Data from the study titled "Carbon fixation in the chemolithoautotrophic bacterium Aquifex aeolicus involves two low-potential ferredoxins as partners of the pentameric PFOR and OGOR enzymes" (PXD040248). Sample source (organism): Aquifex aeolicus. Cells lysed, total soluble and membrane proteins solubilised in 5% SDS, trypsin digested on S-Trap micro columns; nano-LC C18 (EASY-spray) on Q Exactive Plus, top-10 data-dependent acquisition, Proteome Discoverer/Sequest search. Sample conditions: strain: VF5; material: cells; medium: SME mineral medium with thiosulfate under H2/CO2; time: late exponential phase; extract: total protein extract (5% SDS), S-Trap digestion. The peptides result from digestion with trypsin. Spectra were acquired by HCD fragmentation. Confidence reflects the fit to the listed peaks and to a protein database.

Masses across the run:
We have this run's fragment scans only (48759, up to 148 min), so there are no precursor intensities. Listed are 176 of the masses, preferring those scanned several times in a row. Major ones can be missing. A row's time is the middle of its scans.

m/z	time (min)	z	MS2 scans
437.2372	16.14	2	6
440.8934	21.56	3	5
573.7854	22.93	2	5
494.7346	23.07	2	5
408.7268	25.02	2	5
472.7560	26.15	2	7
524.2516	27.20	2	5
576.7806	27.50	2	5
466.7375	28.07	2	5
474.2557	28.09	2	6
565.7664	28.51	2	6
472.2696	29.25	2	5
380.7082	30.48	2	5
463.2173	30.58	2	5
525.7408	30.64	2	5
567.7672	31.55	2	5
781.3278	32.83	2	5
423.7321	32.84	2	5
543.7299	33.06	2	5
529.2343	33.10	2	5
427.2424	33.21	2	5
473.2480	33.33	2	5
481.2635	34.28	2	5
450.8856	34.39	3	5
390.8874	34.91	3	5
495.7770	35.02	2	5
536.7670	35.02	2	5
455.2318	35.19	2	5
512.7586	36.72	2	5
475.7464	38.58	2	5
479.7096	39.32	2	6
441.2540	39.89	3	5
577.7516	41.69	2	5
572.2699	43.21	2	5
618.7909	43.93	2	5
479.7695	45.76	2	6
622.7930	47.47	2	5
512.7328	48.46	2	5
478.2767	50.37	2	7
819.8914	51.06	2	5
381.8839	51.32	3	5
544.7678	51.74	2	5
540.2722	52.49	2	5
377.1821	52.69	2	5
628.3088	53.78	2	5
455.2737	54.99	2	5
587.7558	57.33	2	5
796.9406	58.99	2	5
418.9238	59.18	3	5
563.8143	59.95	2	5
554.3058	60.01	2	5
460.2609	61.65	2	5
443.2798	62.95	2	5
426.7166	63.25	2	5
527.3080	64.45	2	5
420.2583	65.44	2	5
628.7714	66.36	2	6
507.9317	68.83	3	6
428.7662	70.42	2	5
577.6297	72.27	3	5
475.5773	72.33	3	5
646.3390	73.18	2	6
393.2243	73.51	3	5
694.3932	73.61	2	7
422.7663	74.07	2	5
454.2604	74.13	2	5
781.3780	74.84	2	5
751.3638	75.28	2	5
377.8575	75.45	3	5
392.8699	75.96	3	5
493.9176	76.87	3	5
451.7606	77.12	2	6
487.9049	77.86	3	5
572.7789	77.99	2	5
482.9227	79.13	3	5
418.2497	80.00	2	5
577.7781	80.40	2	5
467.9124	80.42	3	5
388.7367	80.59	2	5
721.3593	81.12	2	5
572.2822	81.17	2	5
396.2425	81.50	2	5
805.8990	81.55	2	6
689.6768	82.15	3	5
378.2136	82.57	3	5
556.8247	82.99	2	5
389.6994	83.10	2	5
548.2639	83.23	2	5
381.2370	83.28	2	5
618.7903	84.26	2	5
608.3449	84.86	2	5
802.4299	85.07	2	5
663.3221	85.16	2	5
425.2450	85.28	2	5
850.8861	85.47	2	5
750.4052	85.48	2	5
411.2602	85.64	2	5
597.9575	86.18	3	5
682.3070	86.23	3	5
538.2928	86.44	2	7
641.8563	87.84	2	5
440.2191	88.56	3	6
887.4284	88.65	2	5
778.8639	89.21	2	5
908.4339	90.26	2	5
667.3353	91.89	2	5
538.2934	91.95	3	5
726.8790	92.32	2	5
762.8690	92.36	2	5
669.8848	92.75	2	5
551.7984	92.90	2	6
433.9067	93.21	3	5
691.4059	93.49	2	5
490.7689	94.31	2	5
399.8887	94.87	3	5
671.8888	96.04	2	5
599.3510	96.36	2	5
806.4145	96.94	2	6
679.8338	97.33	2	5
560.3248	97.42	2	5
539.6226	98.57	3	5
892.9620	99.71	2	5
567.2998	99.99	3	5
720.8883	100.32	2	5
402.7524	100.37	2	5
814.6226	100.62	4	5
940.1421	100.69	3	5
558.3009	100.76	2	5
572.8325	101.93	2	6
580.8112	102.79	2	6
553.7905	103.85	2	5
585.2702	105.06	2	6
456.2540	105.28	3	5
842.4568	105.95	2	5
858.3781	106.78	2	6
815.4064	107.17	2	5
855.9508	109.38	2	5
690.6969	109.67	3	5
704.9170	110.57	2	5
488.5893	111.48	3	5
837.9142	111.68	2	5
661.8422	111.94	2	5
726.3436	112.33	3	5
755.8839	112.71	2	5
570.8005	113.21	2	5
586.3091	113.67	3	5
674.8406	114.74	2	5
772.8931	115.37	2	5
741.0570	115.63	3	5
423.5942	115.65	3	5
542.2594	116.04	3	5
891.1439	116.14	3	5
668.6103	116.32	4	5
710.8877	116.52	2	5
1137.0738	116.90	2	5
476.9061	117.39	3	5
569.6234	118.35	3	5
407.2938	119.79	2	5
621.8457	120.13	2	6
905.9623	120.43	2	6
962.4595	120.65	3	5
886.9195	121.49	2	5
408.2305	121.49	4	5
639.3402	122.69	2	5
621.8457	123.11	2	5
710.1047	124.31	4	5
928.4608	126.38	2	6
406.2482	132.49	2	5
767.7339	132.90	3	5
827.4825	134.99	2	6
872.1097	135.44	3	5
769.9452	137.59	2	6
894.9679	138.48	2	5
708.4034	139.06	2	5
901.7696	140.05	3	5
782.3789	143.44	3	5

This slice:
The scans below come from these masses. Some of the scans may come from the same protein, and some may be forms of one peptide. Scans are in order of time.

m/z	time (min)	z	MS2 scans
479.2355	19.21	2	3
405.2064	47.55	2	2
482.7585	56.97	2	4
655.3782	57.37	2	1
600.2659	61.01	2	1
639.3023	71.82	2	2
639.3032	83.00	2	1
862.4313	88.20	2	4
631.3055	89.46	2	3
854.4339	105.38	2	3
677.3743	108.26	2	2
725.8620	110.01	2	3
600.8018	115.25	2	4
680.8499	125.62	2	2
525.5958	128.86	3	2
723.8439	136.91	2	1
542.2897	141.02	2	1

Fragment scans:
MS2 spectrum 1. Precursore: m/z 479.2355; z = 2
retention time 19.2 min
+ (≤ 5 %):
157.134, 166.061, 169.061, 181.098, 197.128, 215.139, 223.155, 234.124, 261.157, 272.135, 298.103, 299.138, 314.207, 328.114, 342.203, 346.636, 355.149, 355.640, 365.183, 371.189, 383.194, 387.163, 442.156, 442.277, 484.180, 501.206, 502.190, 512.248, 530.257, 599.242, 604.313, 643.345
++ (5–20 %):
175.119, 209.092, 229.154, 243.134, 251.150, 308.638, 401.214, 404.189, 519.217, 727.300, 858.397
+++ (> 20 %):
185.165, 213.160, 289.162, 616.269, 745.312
Leading candidate: VLEPDDNR - 0.99
Source protein: O-methyltransferase (omt, O67476)
What each peak is:
y1: 175.119
a2: 185.165
b2: 213.160
internal LE-CO: 215.139
internal LE: 243.134
y2-NH3: 272.135
y2: 289.162
y5 2+: 308.638
a3: 314.207
internal PDD: 328.114
b3: 342.203
y3-NH3: 387.163
y3: 404.189
internal PDDN: 442.156
y4-H2O: 501.206
y4-NH3: 502.190
y4: 519.217
y5-NH3: 599.242
y5: 616.269
y6-H2O: 727.300
y6: 745.312
y7: 858.397

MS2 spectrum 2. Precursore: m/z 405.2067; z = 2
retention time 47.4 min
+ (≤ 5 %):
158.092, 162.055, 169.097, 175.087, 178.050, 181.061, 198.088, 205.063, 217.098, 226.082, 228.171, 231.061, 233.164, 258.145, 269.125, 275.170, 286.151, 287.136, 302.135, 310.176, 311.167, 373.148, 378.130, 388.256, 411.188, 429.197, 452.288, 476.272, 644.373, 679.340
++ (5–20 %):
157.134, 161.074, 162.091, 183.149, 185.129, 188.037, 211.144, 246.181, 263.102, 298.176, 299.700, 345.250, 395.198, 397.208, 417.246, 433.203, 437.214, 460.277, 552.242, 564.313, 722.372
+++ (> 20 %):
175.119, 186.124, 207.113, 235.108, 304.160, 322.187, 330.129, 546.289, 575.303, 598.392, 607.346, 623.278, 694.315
Leading candidate: SFDDVVK - 0.99
Source protein: DUF302 domain-containing protein (aq_1802, O67670)
What each peak is:
a2: 207.113
b2-H2O: 217.098
y2-H2O: 228.171
b2: 235.108
y2: 246.181
internal DDV: 330.129
y3: 345.250
internal FDD: 378.130
internal DDVV: 429.197
y4: 460.277
y5: 575.303
y6: 722.372
Another precursor seems to contribute: LAADDFR, charge 2, m/z 404.20; its peaks: y1 175.119, b2 185.129, y2 322.187, y3 437.214, y4 552.242, y5 623.278, y6 694.315

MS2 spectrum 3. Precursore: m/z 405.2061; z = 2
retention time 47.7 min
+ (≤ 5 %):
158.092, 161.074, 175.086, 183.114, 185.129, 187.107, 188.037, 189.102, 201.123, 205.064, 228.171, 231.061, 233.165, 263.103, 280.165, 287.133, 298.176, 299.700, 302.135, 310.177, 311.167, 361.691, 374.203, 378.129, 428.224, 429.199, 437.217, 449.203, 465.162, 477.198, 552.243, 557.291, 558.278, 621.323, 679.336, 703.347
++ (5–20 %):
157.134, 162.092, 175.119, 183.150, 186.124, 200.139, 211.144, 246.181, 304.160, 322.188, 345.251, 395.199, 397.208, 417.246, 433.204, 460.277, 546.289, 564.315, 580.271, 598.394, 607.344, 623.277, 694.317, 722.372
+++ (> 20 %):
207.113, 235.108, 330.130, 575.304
The same precursor as scan 2 and at about the same time. Recurring here: scan 2's b2, y2, y3, y4, y5 and y6.
Leading candidate: SFDDVVK - 0.99
Source protein: DUF302 domain-containing protein (aq_1802, O67670)
What each peak is:
a2: 207.113
y2-H2O: 228.171
internal DD: 231.061
b2: 235.108
y2: 246.181
internal FD: 263.103
internal DDV: 330.130
y3: 345.251
y6 2+: 361.691
internal FDD: 378.129
internal DDVV: 429.199
y4: 460.277
b4: 465.162
internal FDDV: 477.198
y5-H2O: 557.291
y5-NH3: 558.278
y5: 575.304
y6: 722.372
Another precursor seems to contribute: LAADDFR, charge 2, m/z 404.20; its peaks: y1 175.119, b2 185.129, y2 322.188, y3 437.217, y4 552.243, y5 623.277, y6 694.317

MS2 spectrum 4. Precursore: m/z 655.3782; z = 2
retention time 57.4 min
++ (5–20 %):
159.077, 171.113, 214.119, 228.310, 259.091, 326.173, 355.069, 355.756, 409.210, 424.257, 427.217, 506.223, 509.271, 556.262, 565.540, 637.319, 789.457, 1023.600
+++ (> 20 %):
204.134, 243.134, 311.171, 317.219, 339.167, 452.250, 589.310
Leading candidate: not identified

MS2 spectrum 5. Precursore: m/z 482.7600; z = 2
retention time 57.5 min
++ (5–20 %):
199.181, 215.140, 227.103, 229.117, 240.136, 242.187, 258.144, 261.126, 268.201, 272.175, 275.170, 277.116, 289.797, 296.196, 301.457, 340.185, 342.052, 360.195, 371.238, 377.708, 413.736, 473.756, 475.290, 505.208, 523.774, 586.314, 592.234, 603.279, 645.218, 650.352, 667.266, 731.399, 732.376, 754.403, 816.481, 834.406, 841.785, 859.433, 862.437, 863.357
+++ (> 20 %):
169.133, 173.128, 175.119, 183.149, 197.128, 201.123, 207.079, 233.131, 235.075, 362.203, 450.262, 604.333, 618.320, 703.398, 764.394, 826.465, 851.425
Leading candidate: M[Oxidation]LVEISGAK as its M+1 isotope - 0.90
Source protein: O-methyltransferase (omt, O67476)
What each peak is:
b2-CH4SO: 197.128
y2-NH3: 201.123
a2: 233.131
y3-NH3: 258.144
b2: 261.126
y3: 275.170
b3-CH4SO: 296.196
b3: 360.195
y4: 362.203
precursor-CH4SO 2+: 450.262
y5: 475.290
y6-H2O: 586.314
y6: 604.333
y7: 703.398
y8: 816.481

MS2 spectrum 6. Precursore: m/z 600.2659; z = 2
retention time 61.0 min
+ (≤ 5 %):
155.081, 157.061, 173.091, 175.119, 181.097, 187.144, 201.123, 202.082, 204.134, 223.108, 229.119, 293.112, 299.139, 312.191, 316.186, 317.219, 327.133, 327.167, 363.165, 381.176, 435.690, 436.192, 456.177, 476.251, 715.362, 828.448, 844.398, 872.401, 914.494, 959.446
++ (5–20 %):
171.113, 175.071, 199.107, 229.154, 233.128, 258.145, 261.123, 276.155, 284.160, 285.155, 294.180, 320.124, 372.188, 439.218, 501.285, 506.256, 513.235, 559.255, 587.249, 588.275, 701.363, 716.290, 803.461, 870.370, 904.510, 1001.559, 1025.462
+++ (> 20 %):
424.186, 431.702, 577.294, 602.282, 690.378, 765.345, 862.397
Leading candidate: SSYPYYYEK - 0.99
Source protein: O-methyltransferase (omt, O67476)
What each peak is:
b2-H2O: 157.061
b2: 175.071
internal YP-CO: 233.128
y2-H2O: 258.145
internal YP: 261.123
y2: 276.155
internal YE: 293.112
internal YY-CO: 299.139
b3-H2O: 320.124
internal YY: 327.133
internal YPY: 424.186
y6 2+: 431.702
y3: 439.218
internal YYE: 456.177
y7 2+: 513.235
internal YPYY: 587.249
y4: 602.282
internal PYYYE: 716.290
y5: 765.345
y6: 862.397
y7: 1025.462

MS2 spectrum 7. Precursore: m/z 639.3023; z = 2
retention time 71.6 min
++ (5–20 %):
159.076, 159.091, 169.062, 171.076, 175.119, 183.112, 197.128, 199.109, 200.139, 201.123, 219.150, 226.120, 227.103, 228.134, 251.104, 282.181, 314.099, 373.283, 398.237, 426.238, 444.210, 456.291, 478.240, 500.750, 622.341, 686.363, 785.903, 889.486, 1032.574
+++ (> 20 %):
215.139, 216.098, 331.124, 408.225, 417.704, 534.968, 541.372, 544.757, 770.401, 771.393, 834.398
Leading candidate: NTDLPQMM[Oxidation]VGR - 0.85 or NTDLPQM[Oxidation]MVGR - 0.10
The site of the modification is ambiguous.
Source protein: O-methyltransferase (omt, O67476)
What each peak is, assuming the first:
y1: 175.119
b2: 216.098
b3-NH3: 314.099
b3: 331.124
y7 2+: 417.704
b4: 444.210
y4: 478.240
y7-CH4SO: 770.401
y7: 834.398

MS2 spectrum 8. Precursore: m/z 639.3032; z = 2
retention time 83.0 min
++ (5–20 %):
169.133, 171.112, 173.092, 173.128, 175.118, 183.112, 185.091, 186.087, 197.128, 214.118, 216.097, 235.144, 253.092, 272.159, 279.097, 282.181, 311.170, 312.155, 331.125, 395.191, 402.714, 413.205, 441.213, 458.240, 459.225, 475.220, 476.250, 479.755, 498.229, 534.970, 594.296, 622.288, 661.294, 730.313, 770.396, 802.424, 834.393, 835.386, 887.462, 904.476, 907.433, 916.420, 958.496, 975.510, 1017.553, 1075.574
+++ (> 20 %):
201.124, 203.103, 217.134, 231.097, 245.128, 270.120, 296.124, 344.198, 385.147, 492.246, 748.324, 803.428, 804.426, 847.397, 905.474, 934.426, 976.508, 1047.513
Leading candidate: NTDLPQM[Oxidation]MVGR - 0.45 or NTDLPQMM[Oxidation]VGR - 0.40
The site of the modification is ambiguous.
Source protein: O-methyltransferase (omt, O67476)
What each peak is, assuming the first:
y1: 175.118
b2: 216.097
b3: 331.125
y7-CH4SO: 770.396
y7: 834.393

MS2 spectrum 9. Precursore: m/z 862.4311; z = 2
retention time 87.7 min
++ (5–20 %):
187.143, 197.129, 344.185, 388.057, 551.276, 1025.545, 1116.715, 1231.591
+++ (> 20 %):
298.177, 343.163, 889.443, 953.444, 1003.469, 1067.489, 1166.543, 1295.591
Leading candidate: LTTIEVNPEYAQM[Oxidation]AK - 0.90
Source protein: O-methyltransferase (omt, O67476)
What each peak is:
a2: 187.143
b2-H2O: 197.129
b3-H2O: 298.177
internal EVN: 343.163
y8-CH4SO: 889.443
y8: 953.444
y9: 1067.489
y10: 1166.543
y11-CH4SO: 1231.591
y11: 1295.591

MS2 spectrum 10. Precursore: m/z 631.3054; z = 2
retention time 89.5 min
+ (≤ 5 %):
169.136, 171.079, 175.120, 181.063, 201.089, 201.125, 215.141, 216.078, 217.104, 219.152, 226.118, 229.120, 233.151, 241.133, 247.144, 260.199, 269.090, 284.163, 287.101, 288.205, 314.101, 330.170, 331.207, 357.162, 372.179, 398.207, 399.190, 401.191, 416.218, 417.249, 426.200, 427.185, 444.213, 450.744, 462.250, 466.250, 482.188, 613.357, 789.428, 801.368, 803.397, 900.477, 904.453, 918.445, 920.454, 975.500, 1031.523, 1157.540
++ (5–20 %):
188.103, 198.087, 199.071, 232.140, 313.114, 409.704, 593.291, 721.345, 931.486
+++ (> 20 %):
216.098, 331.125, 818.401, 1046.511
Against scan 7, the neutral mass is about 15.99 Da lighter. Recurring here: scan 7's b2, b3, b4 and y1. Shifted by that mass, divided by the ion's charge: that scan's y4 to 462.250, y7 to 818.401, y7 2+ to 409.704.
Leading candidate: NTDLPQMMVGR - 0.99
Source protein: O-methyltransferase (omt, O67476)
What each peak is:
y1: 175.120
a2: 188.103
b2-H2O: 198.087
b2-NH3: 199.071
internal DL-CO: 201.125
b2: 216.098
internal PQ: 226.118
internal DL: 229.120
y2: 232.140
b3-H2O: 313.114
b3-NH3: 314.101
b3: 331.125
y3: 331.207
internal PQM: 357.162
y7-NH3 2+: 401.191
y7 2+: 409.704
b4-H2O: 426.200
b4-NH3: 427.185
b4: 444.213
y4: 462.250
y8 2+: 466.250
y5: 593.291
y6: 721.345
y7-NH3: 801.368
y7: 818.401
y8: 931.486
y9: 1046.511

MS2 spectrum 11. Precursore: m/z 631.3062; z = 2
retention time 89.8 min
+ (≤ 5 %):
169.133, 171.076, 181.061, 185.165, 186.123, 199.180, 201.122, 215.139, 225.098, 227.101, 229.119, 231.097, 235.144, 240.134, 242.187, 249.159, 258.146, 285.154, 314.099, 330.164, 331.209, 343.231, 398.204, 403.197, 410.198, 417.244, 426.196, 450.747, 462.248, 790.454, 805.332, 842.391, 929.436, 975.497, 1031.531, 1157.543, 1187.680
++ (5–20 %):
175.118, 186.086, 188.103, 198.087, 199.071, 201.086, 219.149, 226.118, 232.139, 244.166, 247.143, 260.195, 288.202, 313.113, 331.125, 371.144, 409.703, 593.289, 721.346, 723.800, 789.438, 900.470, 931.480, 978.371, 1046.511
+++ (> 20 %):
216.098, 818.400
Same precursor as scan 10 and at about the same time. Recurring here: that scan's y3, y4, y5, y6, y7, y7 2+, y8 and y9.
Leading candidate: NTDLPQMMVGR - 0.99
Source protein: O-methyltransferase (omt, O67476)
What each peak is:
y1: 175.118
a2: 188.103
b2-H2O: 198.087
b2-NH3: 199.071
internal DL-CO: 201.122
b2: 216.098
internal PQ: 226.118
internal DL: 229.119
y2: 232.139
b3-H2O: 313.113
b3-NH3: 314.099
internal TDL: 330.164
b3: 331.125
y3: 331.209
y7 2+: 409.703
b4-H2O: 426.196
y4: 462.248
y5: 593.289
y6: 721.346
y7: 818.400
y8: 931.480
y9: 1046.511

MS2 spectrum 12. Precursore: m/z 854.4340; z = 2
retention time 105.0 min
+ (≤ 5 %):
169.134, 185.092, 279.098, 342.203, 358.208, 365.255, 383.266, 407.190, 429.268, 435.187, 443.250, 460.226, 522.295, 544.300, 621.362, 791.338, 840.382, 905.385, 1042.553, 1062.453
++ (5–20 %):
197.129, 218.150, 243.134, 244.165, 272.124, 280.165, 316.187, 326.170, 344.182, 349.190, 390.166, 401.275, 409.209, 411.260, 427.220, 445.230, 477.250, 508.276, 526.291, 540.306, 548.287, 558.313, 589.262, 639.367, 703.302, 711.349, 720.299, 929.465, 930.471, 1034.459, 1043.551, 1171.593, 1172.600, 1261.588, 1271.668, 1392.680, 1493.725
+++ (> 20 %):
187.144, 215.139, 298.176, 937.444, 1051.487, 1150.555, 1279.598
Compared with scan 9, this peptide measures about 15.99 Da lighter. Shifted by that mass: that scan's y8 to 937.444, y9 to 1051.487, y10 to 1150.555, y11 to 1279.598.
Leading candidate: LTTIEVNPEYAQMAK - 0.99
Source protein: O-methyltransferase (omt, O67476)
What each peak is:
a2: 187.144
b2-H2O: 197.129
b2: 215.139
y2: 218.150
internal IE: 243.134
b3-H2O: 298.176
b3: 316.187
internal TIE-H2O: 326.170
internal IEV: 342.203
internal TIE: 344.182
y3: 349.190
internal PEY: 390.166
a4: 401.275
b4-H2O: 411.260
b4: 429.268
internal TIEV: 443.250
internal TTIE: 445.230
y4-NH3: 460.226
y4: 477.250
b5-H2O: 540.306
y5: 548.287
b5: 558.313
internal PEYAQ: 589.262
b6-H2O: 639.367
y6: 711.349
internal PEYAQM: 720.299
y8: 937.444
y9-NH3: 1034.459
y9: 1051.487
y10: 1150.555
y11-H2O: 1261.588
y11: 1279.598
y12: 1392.680
y13: 1493.725
Another precursor seems to contribute: GVDYVEITDQNLNPK, charge 2, m/z 852.92; its peaks: y2 244.165, b3 272.124, y3 358.208, b4 435.187, y8 929.465, y9 1042.553, y10 1171.593

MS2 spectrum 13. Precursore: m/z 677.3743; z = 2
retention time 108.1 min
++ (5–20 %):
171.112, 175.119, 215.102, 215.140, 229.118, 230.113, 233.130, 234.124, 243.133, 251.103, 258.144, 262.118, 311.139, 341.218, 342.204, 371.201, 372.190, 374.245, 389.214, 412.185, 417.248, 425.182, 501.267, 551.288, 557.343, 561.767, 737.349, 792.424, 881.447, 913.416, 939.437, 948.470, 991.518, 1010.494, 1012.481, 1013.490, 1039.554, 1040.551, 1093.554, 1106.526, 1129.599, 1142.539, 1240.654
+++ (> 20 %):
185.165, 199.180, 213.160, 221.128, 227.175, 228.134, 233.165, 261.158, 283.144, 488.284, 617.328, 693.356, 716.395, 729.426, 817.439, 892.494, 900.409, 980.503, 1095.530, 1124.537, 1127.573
Leading candidate: ILFYTVEVQNK - 0.99
Source protein: DUF302 domain-containing protein (aq_1802, O67670)
What each peak is:
a2: 199.180
b2: 227.175
y2: 261.158
y3-H2O: 371.201
y3-NH3: 372.190
b3: 374.245
y3: 389.214
internal FYT: 412.185
y4: 488.284
y5: 617.328
y6: 716.395
y7: 817.439
y8: 980.503
y9: 1127.573
y10: 1240.654
Another precursor seems to contribute: VLEIYGEFQEK, charge 2, m/z 677.85; its peaks: b2 213.160, b3 342.204, y6 737.349, y7 900.409, y8 1013.490, y9 1142.539

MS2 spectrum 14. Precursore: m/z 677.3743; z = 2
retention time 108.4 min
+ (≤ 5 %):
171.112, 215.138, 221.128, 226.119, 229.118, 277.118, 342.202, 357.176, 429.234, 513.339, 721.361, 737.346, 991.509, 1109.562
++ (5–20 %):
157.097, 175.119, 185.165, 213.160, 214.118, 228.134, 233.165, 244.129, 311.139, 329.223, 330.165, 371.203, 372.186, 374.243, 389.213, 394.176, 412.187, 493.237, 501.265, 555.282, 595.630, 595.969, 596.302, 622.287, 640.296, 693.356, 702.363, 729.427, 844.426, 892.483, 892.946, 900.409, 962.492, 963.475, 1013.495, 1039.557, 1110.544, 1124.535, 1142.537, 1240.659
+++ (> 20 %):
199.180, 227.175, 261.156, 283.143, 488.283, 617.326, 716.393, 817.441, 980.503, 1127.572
Same precursor as scan 13 and at about the same time. Shared peaks include scan 13's y3, y4, y5, y6, y7, y8, y9 and y10.
Leading candidate: ILFYTVEVQNK - 0.99
Source protein: DUF302 domain-containing protein (aq_1802, O67670)
What each peak is:
a2: 199.180
b2: 227.175
internal VQ: 228.134
internal VE: 229.118
y2-NH3: 244.129
y2: 261.156
internal FY-CO: 283.143
internal FY: 311.139
internal TVE: 330.165
internal EVQ: 357.176
y3-H2O: 371.203
y3-NH3: 372.186
b3: 374.243
y3: 389.213
internal FYT-H2O: 394.176
internal FYT: 412.187
internal TVEV: 429.234
y4: 488.283
y9-H2O 2+: 555.282
y5: 617.326
y6: 716.393
y7: 817.441
y8-H2O: 962.492
y8-NH3: 963.475
y8: 980.503
y9-H2O: 1109.562
y9-NH3: 1110.544
y9: 1127.572
y10: 1240.659

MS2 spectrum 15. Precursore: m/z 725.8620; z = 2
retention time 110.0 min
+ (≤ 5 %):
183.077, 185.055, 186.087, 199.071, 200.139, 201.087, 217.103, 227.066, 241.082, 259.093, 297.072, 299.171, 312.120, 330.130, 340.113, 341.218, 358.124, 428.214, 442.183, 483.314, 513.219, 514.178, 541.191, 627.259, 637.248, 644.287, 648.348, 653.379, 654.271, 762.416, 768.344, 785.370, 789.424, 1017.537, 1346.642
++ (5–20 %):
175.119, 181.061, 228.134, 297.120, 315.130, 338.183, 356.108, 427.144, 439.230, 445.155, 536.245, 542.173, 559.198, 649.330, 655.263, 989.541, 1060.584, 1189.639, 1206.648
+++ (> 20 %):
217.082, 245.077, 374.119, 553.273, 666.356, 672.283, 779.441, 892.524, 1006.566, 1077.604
Leading candidate: DEEANLIINTYR - 0.99
Source protein: DUF302 domain-containing protein (aq_1802, O67670)
What each peak is:
y1: 175.119
internal EA-H2O: 183.077
internal AN: 186.087
internal NL-CO: 200.139
internal EA: 201.087
a2: 217.082
b2-H2O: 227.066
internal NL: 228.134
internal EE-H2O: 241.082
b2: 245.077
internal EE: 259.093
internal EAN-H2O: 297.120
internal ANL: 299.171
internal EEA-H2O: 312.120
internal EAN: 315.130
internal EEA: 330.130
y2: 338.183
internal NLI: 341.218
b3-H2O: 356.108
b3: 374.119
b4-H2O: 427.144
internal EANL: 428.214
y3: 439.230
b4: 445.155
y4-NH3: 536.245
b5-H2O: 541.191
b5-NH3: 542.173
y4: 553.273
b5: 559.198
a6: 644.287
y5-H2O: 648.348
y5-NH3: 649.330
b6-H2O: 654.271
b6-NH3: 655.263
y5: 666.356
b6: 672.283
y6-NH3: 762.416
b7-NH3: 768.344
y6: 779.441
b7: 785.370
y7: 892.524
y8-NH3: 989.541
y8: 1006.566
y9-NH3: 1060.584
y9: 1077.604
y10: 1206.648

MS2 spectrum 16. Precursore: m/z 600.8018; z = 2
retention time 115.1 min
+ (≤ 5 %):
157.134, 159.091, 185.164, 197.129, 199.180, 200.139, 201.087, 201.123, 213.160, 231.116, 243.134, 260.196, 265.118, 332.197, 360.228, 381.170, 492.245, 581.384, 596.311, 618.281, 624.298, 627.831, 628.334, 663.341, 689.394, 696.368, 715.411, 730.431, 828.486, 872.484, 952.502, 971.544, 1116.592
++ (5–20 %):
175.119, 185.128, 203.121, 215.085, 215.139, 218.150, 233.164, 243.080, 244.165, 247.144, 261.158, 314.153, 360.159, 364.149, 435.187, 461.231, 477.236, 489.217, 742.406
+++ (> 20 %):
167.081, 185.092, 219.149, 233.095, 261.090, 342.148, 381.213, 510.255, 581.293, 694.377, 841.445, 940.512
Leading candidate: EMVFLAEYAK - 0.99
Source protein: DUF302 domain-containing protein (aq_1802, O67670)
What each peak is:
internal LA-CO: 157.134
internal LA: 185.128
y2-H2O: 200.139
internal AE: 201.087
y2-NH3: 201.123
internal MV-CO: 203.121
y2: 218.150
internal VF-CO: 219.149
internal MV: 231.116
a2: 233.095
internal FL-CO: 233.164
b2-H2O: 243.080
internal VF: 247.144
b2: 261.090
internal FL: 261.158
internal FLA: 332.197
b3-H2O: 342.148
b3: 360.159
internal VFL: 360.228
internal AEY: 364.149
y3: 381.213
internal AEYA: 435.187
internal LAEY: 477.236
b4-H2O: 489.217
y4-H2O: 492.245
y4: 510.255
y5: 581.293
y6: 694.377
y7: 841.445
y8: 940.512

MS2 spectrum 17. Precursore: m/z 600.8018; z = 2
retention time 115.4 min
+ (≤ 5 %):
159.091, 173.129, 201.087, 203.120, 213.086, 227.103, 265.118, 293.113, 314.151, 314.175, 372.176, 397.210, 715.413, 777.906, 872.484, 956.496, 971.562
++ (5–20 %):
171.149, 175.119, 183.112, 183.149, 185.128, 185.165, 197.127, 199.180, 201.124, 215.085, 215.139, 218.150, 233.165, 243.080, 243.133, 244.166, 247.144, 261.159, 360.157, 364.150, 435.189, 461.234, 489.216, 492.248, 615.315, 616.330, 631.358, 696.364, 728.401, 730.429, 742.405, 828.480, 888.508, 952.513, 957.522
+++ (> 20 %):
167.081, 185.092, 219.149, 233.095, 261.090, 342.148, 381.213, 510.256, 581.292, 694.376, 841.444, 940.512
Same precursor as scan 16 and at about the same time. Recurring here: scan 16's b3, y2, y3, y4, y5, y6, y7 and y8.
Leading candidate: EMVFLAEYAK - 0.99
Source protein: DUF302 domain-containing protein (aq_1802, O67670)
What each peak is:
internal LA: 185.128
internal AE: 201.087
y2-NH3: 201.124
y2: 218.150
internal VF-CO: 219.149
a2: 233.095
internal FL-CO: 233.165
b2-H2O: 243.080
internal VF: 247.144
b2: 261.090
internal FL: 261.159
internal EY-CO: 265.118
internal EY: 293.113
b3-H2O: 342.148
b3: 360.157
internal AEY: 364.150
y3: 381.213
internal AEYA: 435.189
b4-H2O: 489.216
y4-H2O: 492.248
y4: 510.256
y5: 581.292
y6: 694.376
y7: 841.444
y8: 940.512

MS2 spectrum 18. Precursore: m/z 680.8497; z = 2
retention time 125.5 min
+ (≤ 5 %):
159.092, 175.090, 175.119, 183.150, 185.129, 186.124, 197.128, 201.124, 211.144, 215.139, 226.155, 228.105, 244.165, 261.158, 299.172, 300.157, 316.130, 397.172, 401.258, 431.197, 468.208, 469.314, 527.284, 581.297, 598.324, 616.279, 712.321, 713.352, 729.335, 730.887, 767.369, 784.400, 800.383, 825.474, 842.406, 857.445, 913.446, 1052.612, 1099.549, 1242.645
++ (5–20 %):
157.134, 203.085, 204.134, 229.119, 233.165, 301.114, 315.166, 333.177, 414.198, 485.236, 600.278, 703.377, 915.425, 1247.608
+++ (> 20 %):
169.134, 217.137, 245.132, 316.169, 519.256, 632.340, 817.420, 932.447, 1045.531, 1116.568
Leading candidate: LMAIDNALWEGK - 0.99
Source protein: O-methyltransferase (omt, O67476)
What each peak is:
internal AI-CO: 157.134
imm. W: 159.092
internal MA-CO: 175.090
internal AI: 185.129
y2-H2O: 186.124
internal ID-CO: 201.124
internal MA: 203.085
y2: 204.134
a2: 217.137
internal ID: 229.119
b2: 245.132
internal NAL: 299.172
internal AID: 300.157
internal DNA: 301.114
y3-H2O: 315.166
internal WE: 316.130
b3: 316.169
y3: 333.177
internal AIDN: 414.198
internal MAID: 431.197
y4: 519.256
y5: 632.340
y6: 703.377
y7: 817.420
y8-NH3: 915.425
y8: 932.447
y9: 1045.531
y10-NH3: 1099.549
y10: 1116.568
y11: 1247.608

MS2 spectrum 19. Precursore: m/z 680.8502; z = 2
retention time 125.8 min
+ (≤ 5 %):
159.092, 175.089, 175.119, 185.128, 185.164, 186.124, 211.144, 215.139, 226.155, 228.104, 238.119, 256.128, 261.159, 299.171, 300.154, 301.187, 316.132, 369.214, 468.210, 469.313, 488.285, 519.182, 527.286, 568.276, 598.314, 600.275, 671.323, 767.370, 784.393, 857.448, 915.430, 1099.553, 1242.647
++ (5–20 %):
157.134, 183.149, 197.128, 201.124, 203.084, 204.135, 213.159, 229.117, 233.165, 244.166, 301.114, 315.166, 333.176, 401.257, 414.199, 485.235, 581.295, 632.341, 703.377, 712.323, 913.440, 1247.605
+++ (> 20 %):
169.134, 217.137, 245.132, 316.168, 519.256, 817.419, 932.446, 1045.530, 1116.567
Same precursor as scan 18 and at about the same time. Recurring here: that scan's y4, y5, y6, y7, y8, y9, y10 and y11.
Leading candidate: LMAIDNALWEGK - 0.99
Source protein: O-methyltransferase (omt, O67476)
What each peak is:
internal AI-CO: 157.134
imm. W: 159.092
internal MA-CO: 175.089
internal AI: 185.128
y2-H2O: 186.124
internal ID-CO: 201.124
internal MA: 203.084
y2: 204.135
a2: 217.137
internal ID: 229.117
b2: 245.132
internal NAL: 299.171
internal AID: 300.154
internal DNA: 301.114
y3-H2O: 315.166
b3: 316.168
y3: 333.176
internal AIDN: 414.199
y4: 519.256
y5: 632.341
y6: 703.377
y7: 817.419
y8: 932.446
y9: 1045.530
y10: 1116.567
y11: 1247.605

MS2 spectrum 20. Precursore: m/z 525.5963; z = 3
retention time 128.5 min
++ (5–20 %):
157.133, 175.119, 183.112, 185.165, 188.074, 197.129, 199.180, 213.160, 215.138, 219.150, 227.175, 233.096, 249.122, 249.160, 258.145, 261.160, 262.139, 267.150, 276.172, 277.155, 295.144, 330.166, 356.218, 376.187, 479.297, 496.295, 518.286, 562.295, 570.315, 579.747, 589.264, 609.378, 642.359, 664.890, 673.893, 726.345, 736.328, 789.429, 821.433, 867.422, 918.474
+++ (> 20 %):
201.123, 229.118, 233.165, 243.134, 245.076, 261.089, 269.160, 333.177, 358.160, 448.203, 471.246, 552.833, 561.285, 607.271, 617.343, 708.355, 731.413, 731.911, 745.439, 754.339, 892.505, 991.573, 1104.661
Leading candidate: KESFDFIFIDADK - 0.99
Source protein: O-methyltransferase (omt, O67476)
What each peak is:
b2: 258.145
y2: 262.139
y3: 333.177
internal DFI: 376.187
y4: 448.203
y5: 561.285
b5-H2O: 589.264
b5: 607.271
y6: 708.355
a6: 726.345
b6-H2O: 736.328
b6: 754.339
y7: 821.433
b7: 867.422
Another precursor seems to contribute: IDEIIVFKPLTMR, charge 3, m/z 525.64; its peaks: y1 175.119, b2 229.118, b3 358.160, b4 471.246, y5 617.343, y6 745.439, y7 892.505, y8 991.573, y9 1104.661

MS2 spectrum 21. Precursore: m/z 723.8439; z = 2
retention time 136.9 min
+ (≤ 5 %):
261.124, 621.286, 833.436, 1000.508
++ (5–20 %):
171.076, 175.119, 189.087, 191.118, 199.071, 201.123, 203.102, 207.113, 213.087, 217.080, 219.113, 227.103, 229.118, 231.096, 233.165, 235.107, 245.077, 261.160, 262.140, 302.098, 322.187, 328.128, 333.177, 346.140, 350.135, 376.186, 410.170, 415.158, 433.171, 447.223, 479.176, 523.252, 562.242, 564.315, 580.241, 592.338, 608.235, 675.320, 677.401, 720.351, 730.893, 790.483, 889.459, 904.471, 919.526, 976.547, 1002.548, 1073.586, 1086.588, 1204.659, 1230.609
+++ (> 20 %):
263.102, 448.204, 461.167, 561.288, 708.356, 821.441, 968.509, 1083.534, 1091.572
Compared with scan 20, this peptide measures about 128.09 Da lighter. The peaks in common include scan 20's y2, y3, y4, y5, y6 and y7. Shifted by that mass: scan 20's b5 to 479.176 (b4 here).
Leading candidate: ESFDFIFIDADK - 0.99
Source protein: O-methyltransferase (omt, O67476)
What each peak is:
a2: 189.087
b2-H2O: 199.071
internal ID-CO: 201.123
internal SF-CO: 207.113
b2: 217.080
internal ID: 229.118
internal FI-CO: 233.165
internal SF: 235.107
internal FI: 261.160
y2: 262.140
internal FD: 263.102
internal DAD: 302.098
y3: 333.177
b3-H2O: 346.140
internal SFD: 350.135
internal DFI: 376.186
internal FDF: 410.170
internal FIDA: 447.223
y4: 448.204
b4-H2O: 461.167
b4: 479.176
internal FDFI: 523.252
y5: 561.288
b5-H2O: 608.235
y6: 708.356
y7: 821.441
y8: 968.509
y9: 1083.534
y10: 1230.609

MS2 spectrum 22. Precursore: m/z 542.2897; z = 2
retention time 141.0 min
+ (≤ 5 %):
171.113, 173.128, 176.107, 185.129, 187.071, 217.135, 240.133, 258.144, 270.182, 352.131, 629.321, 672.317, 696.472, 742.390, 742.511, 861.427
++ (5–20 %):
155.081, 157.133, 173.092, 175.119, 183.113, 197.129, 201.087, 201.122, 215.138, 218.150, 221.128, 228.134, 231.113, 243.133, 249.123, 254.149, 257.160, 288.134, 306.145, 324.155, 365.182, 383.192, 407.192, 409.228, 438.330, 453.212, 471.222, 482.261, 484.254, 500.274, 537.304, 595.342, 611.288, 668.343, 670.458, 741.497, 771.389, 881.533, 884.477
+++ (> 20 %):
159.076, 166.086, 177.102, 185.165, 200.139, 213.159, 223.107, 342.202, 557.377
Leading candidate: VLEIGTFTGF - 0.99
Source protein: O-methyltransferase (omt, O67476)
What each peak is:
internal GT: 159.076
y1: 166.086
internal IG: 171.113
a2: 185.165
b2: 213.159
internal LE-CO: 215.138
internal TF-CO: 221.128
y2: 223.107
internal TF-H2O: 231.113
internal LE: 243.133
internal TF: 249.123
y3-H2O: 306.145
y3: 324.155
b3: 342.202
internal GTFT: 407.192
y4-H2O: 453.212
y4: 471.222
b6-H2O: 595.342
y6-H2O: 611.288

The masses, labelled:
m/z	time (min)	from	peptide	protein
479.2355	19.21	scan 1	VLEPDDNR	omt
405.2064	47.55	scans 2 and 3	SFDDVVK	DUF302 domain-containing protein (O67670)
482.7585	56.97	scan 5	M[Oxidation]LVEISGAK as its M+1 isotope	omt
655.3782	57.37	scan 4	no label	-
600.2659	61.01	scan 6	SSYPYYYEK	omt
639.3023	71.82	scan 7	NTDLPQMM[Oxidation]VGR (site uncertain)	omt
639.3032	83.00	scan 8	NTDLPQM[Oxidation]MVGR (site uncertain)	omt
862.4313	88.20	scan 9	LTTIEVNPEYAQM[Oxidation]AK	omt
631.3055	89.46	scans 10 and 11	NTDLPQMMVGR	omt
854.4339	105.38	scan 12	LTTIEVNPEYAQMAK	omt
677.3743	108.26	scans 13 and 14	ILFYTVEVQNK	DUF302 domain-containing protein (O67670)
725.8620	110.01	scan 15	DEEANLIINTYR	DUF302 domain-containing protein (O67670)
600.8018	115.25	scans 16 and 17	EMVFLAEYAK	DUF302 domain-containing protein (O67670)
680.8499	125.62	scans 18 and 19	LMAIDNALWEGK	omt
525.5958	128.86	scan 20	KESFDFIFIDADK	omt
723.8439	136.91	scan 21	ESFDFIFIDADK	omt
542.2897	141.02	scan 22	VLEIGTFTGF	omt

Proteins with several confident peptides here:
- Scans 1, 5, 6, 7, 8, 9, 10, 11, 12, 18, 19, 20, 21 and 22: 9 peptides of O-methyltransferase (omt, O67476). These scans cover residues 34-44, 52-60, 62-71, 86-100, 128-149 and 159-178 of its 212 residues.
- Scans 2, 3, 13, 14, 15, 16 and 17: 4 peptides of DUF302 domain-containing protein (aq_1802, O67670). These scans cover residues 31-48, 127-136 and 140-151 of its 162 residues.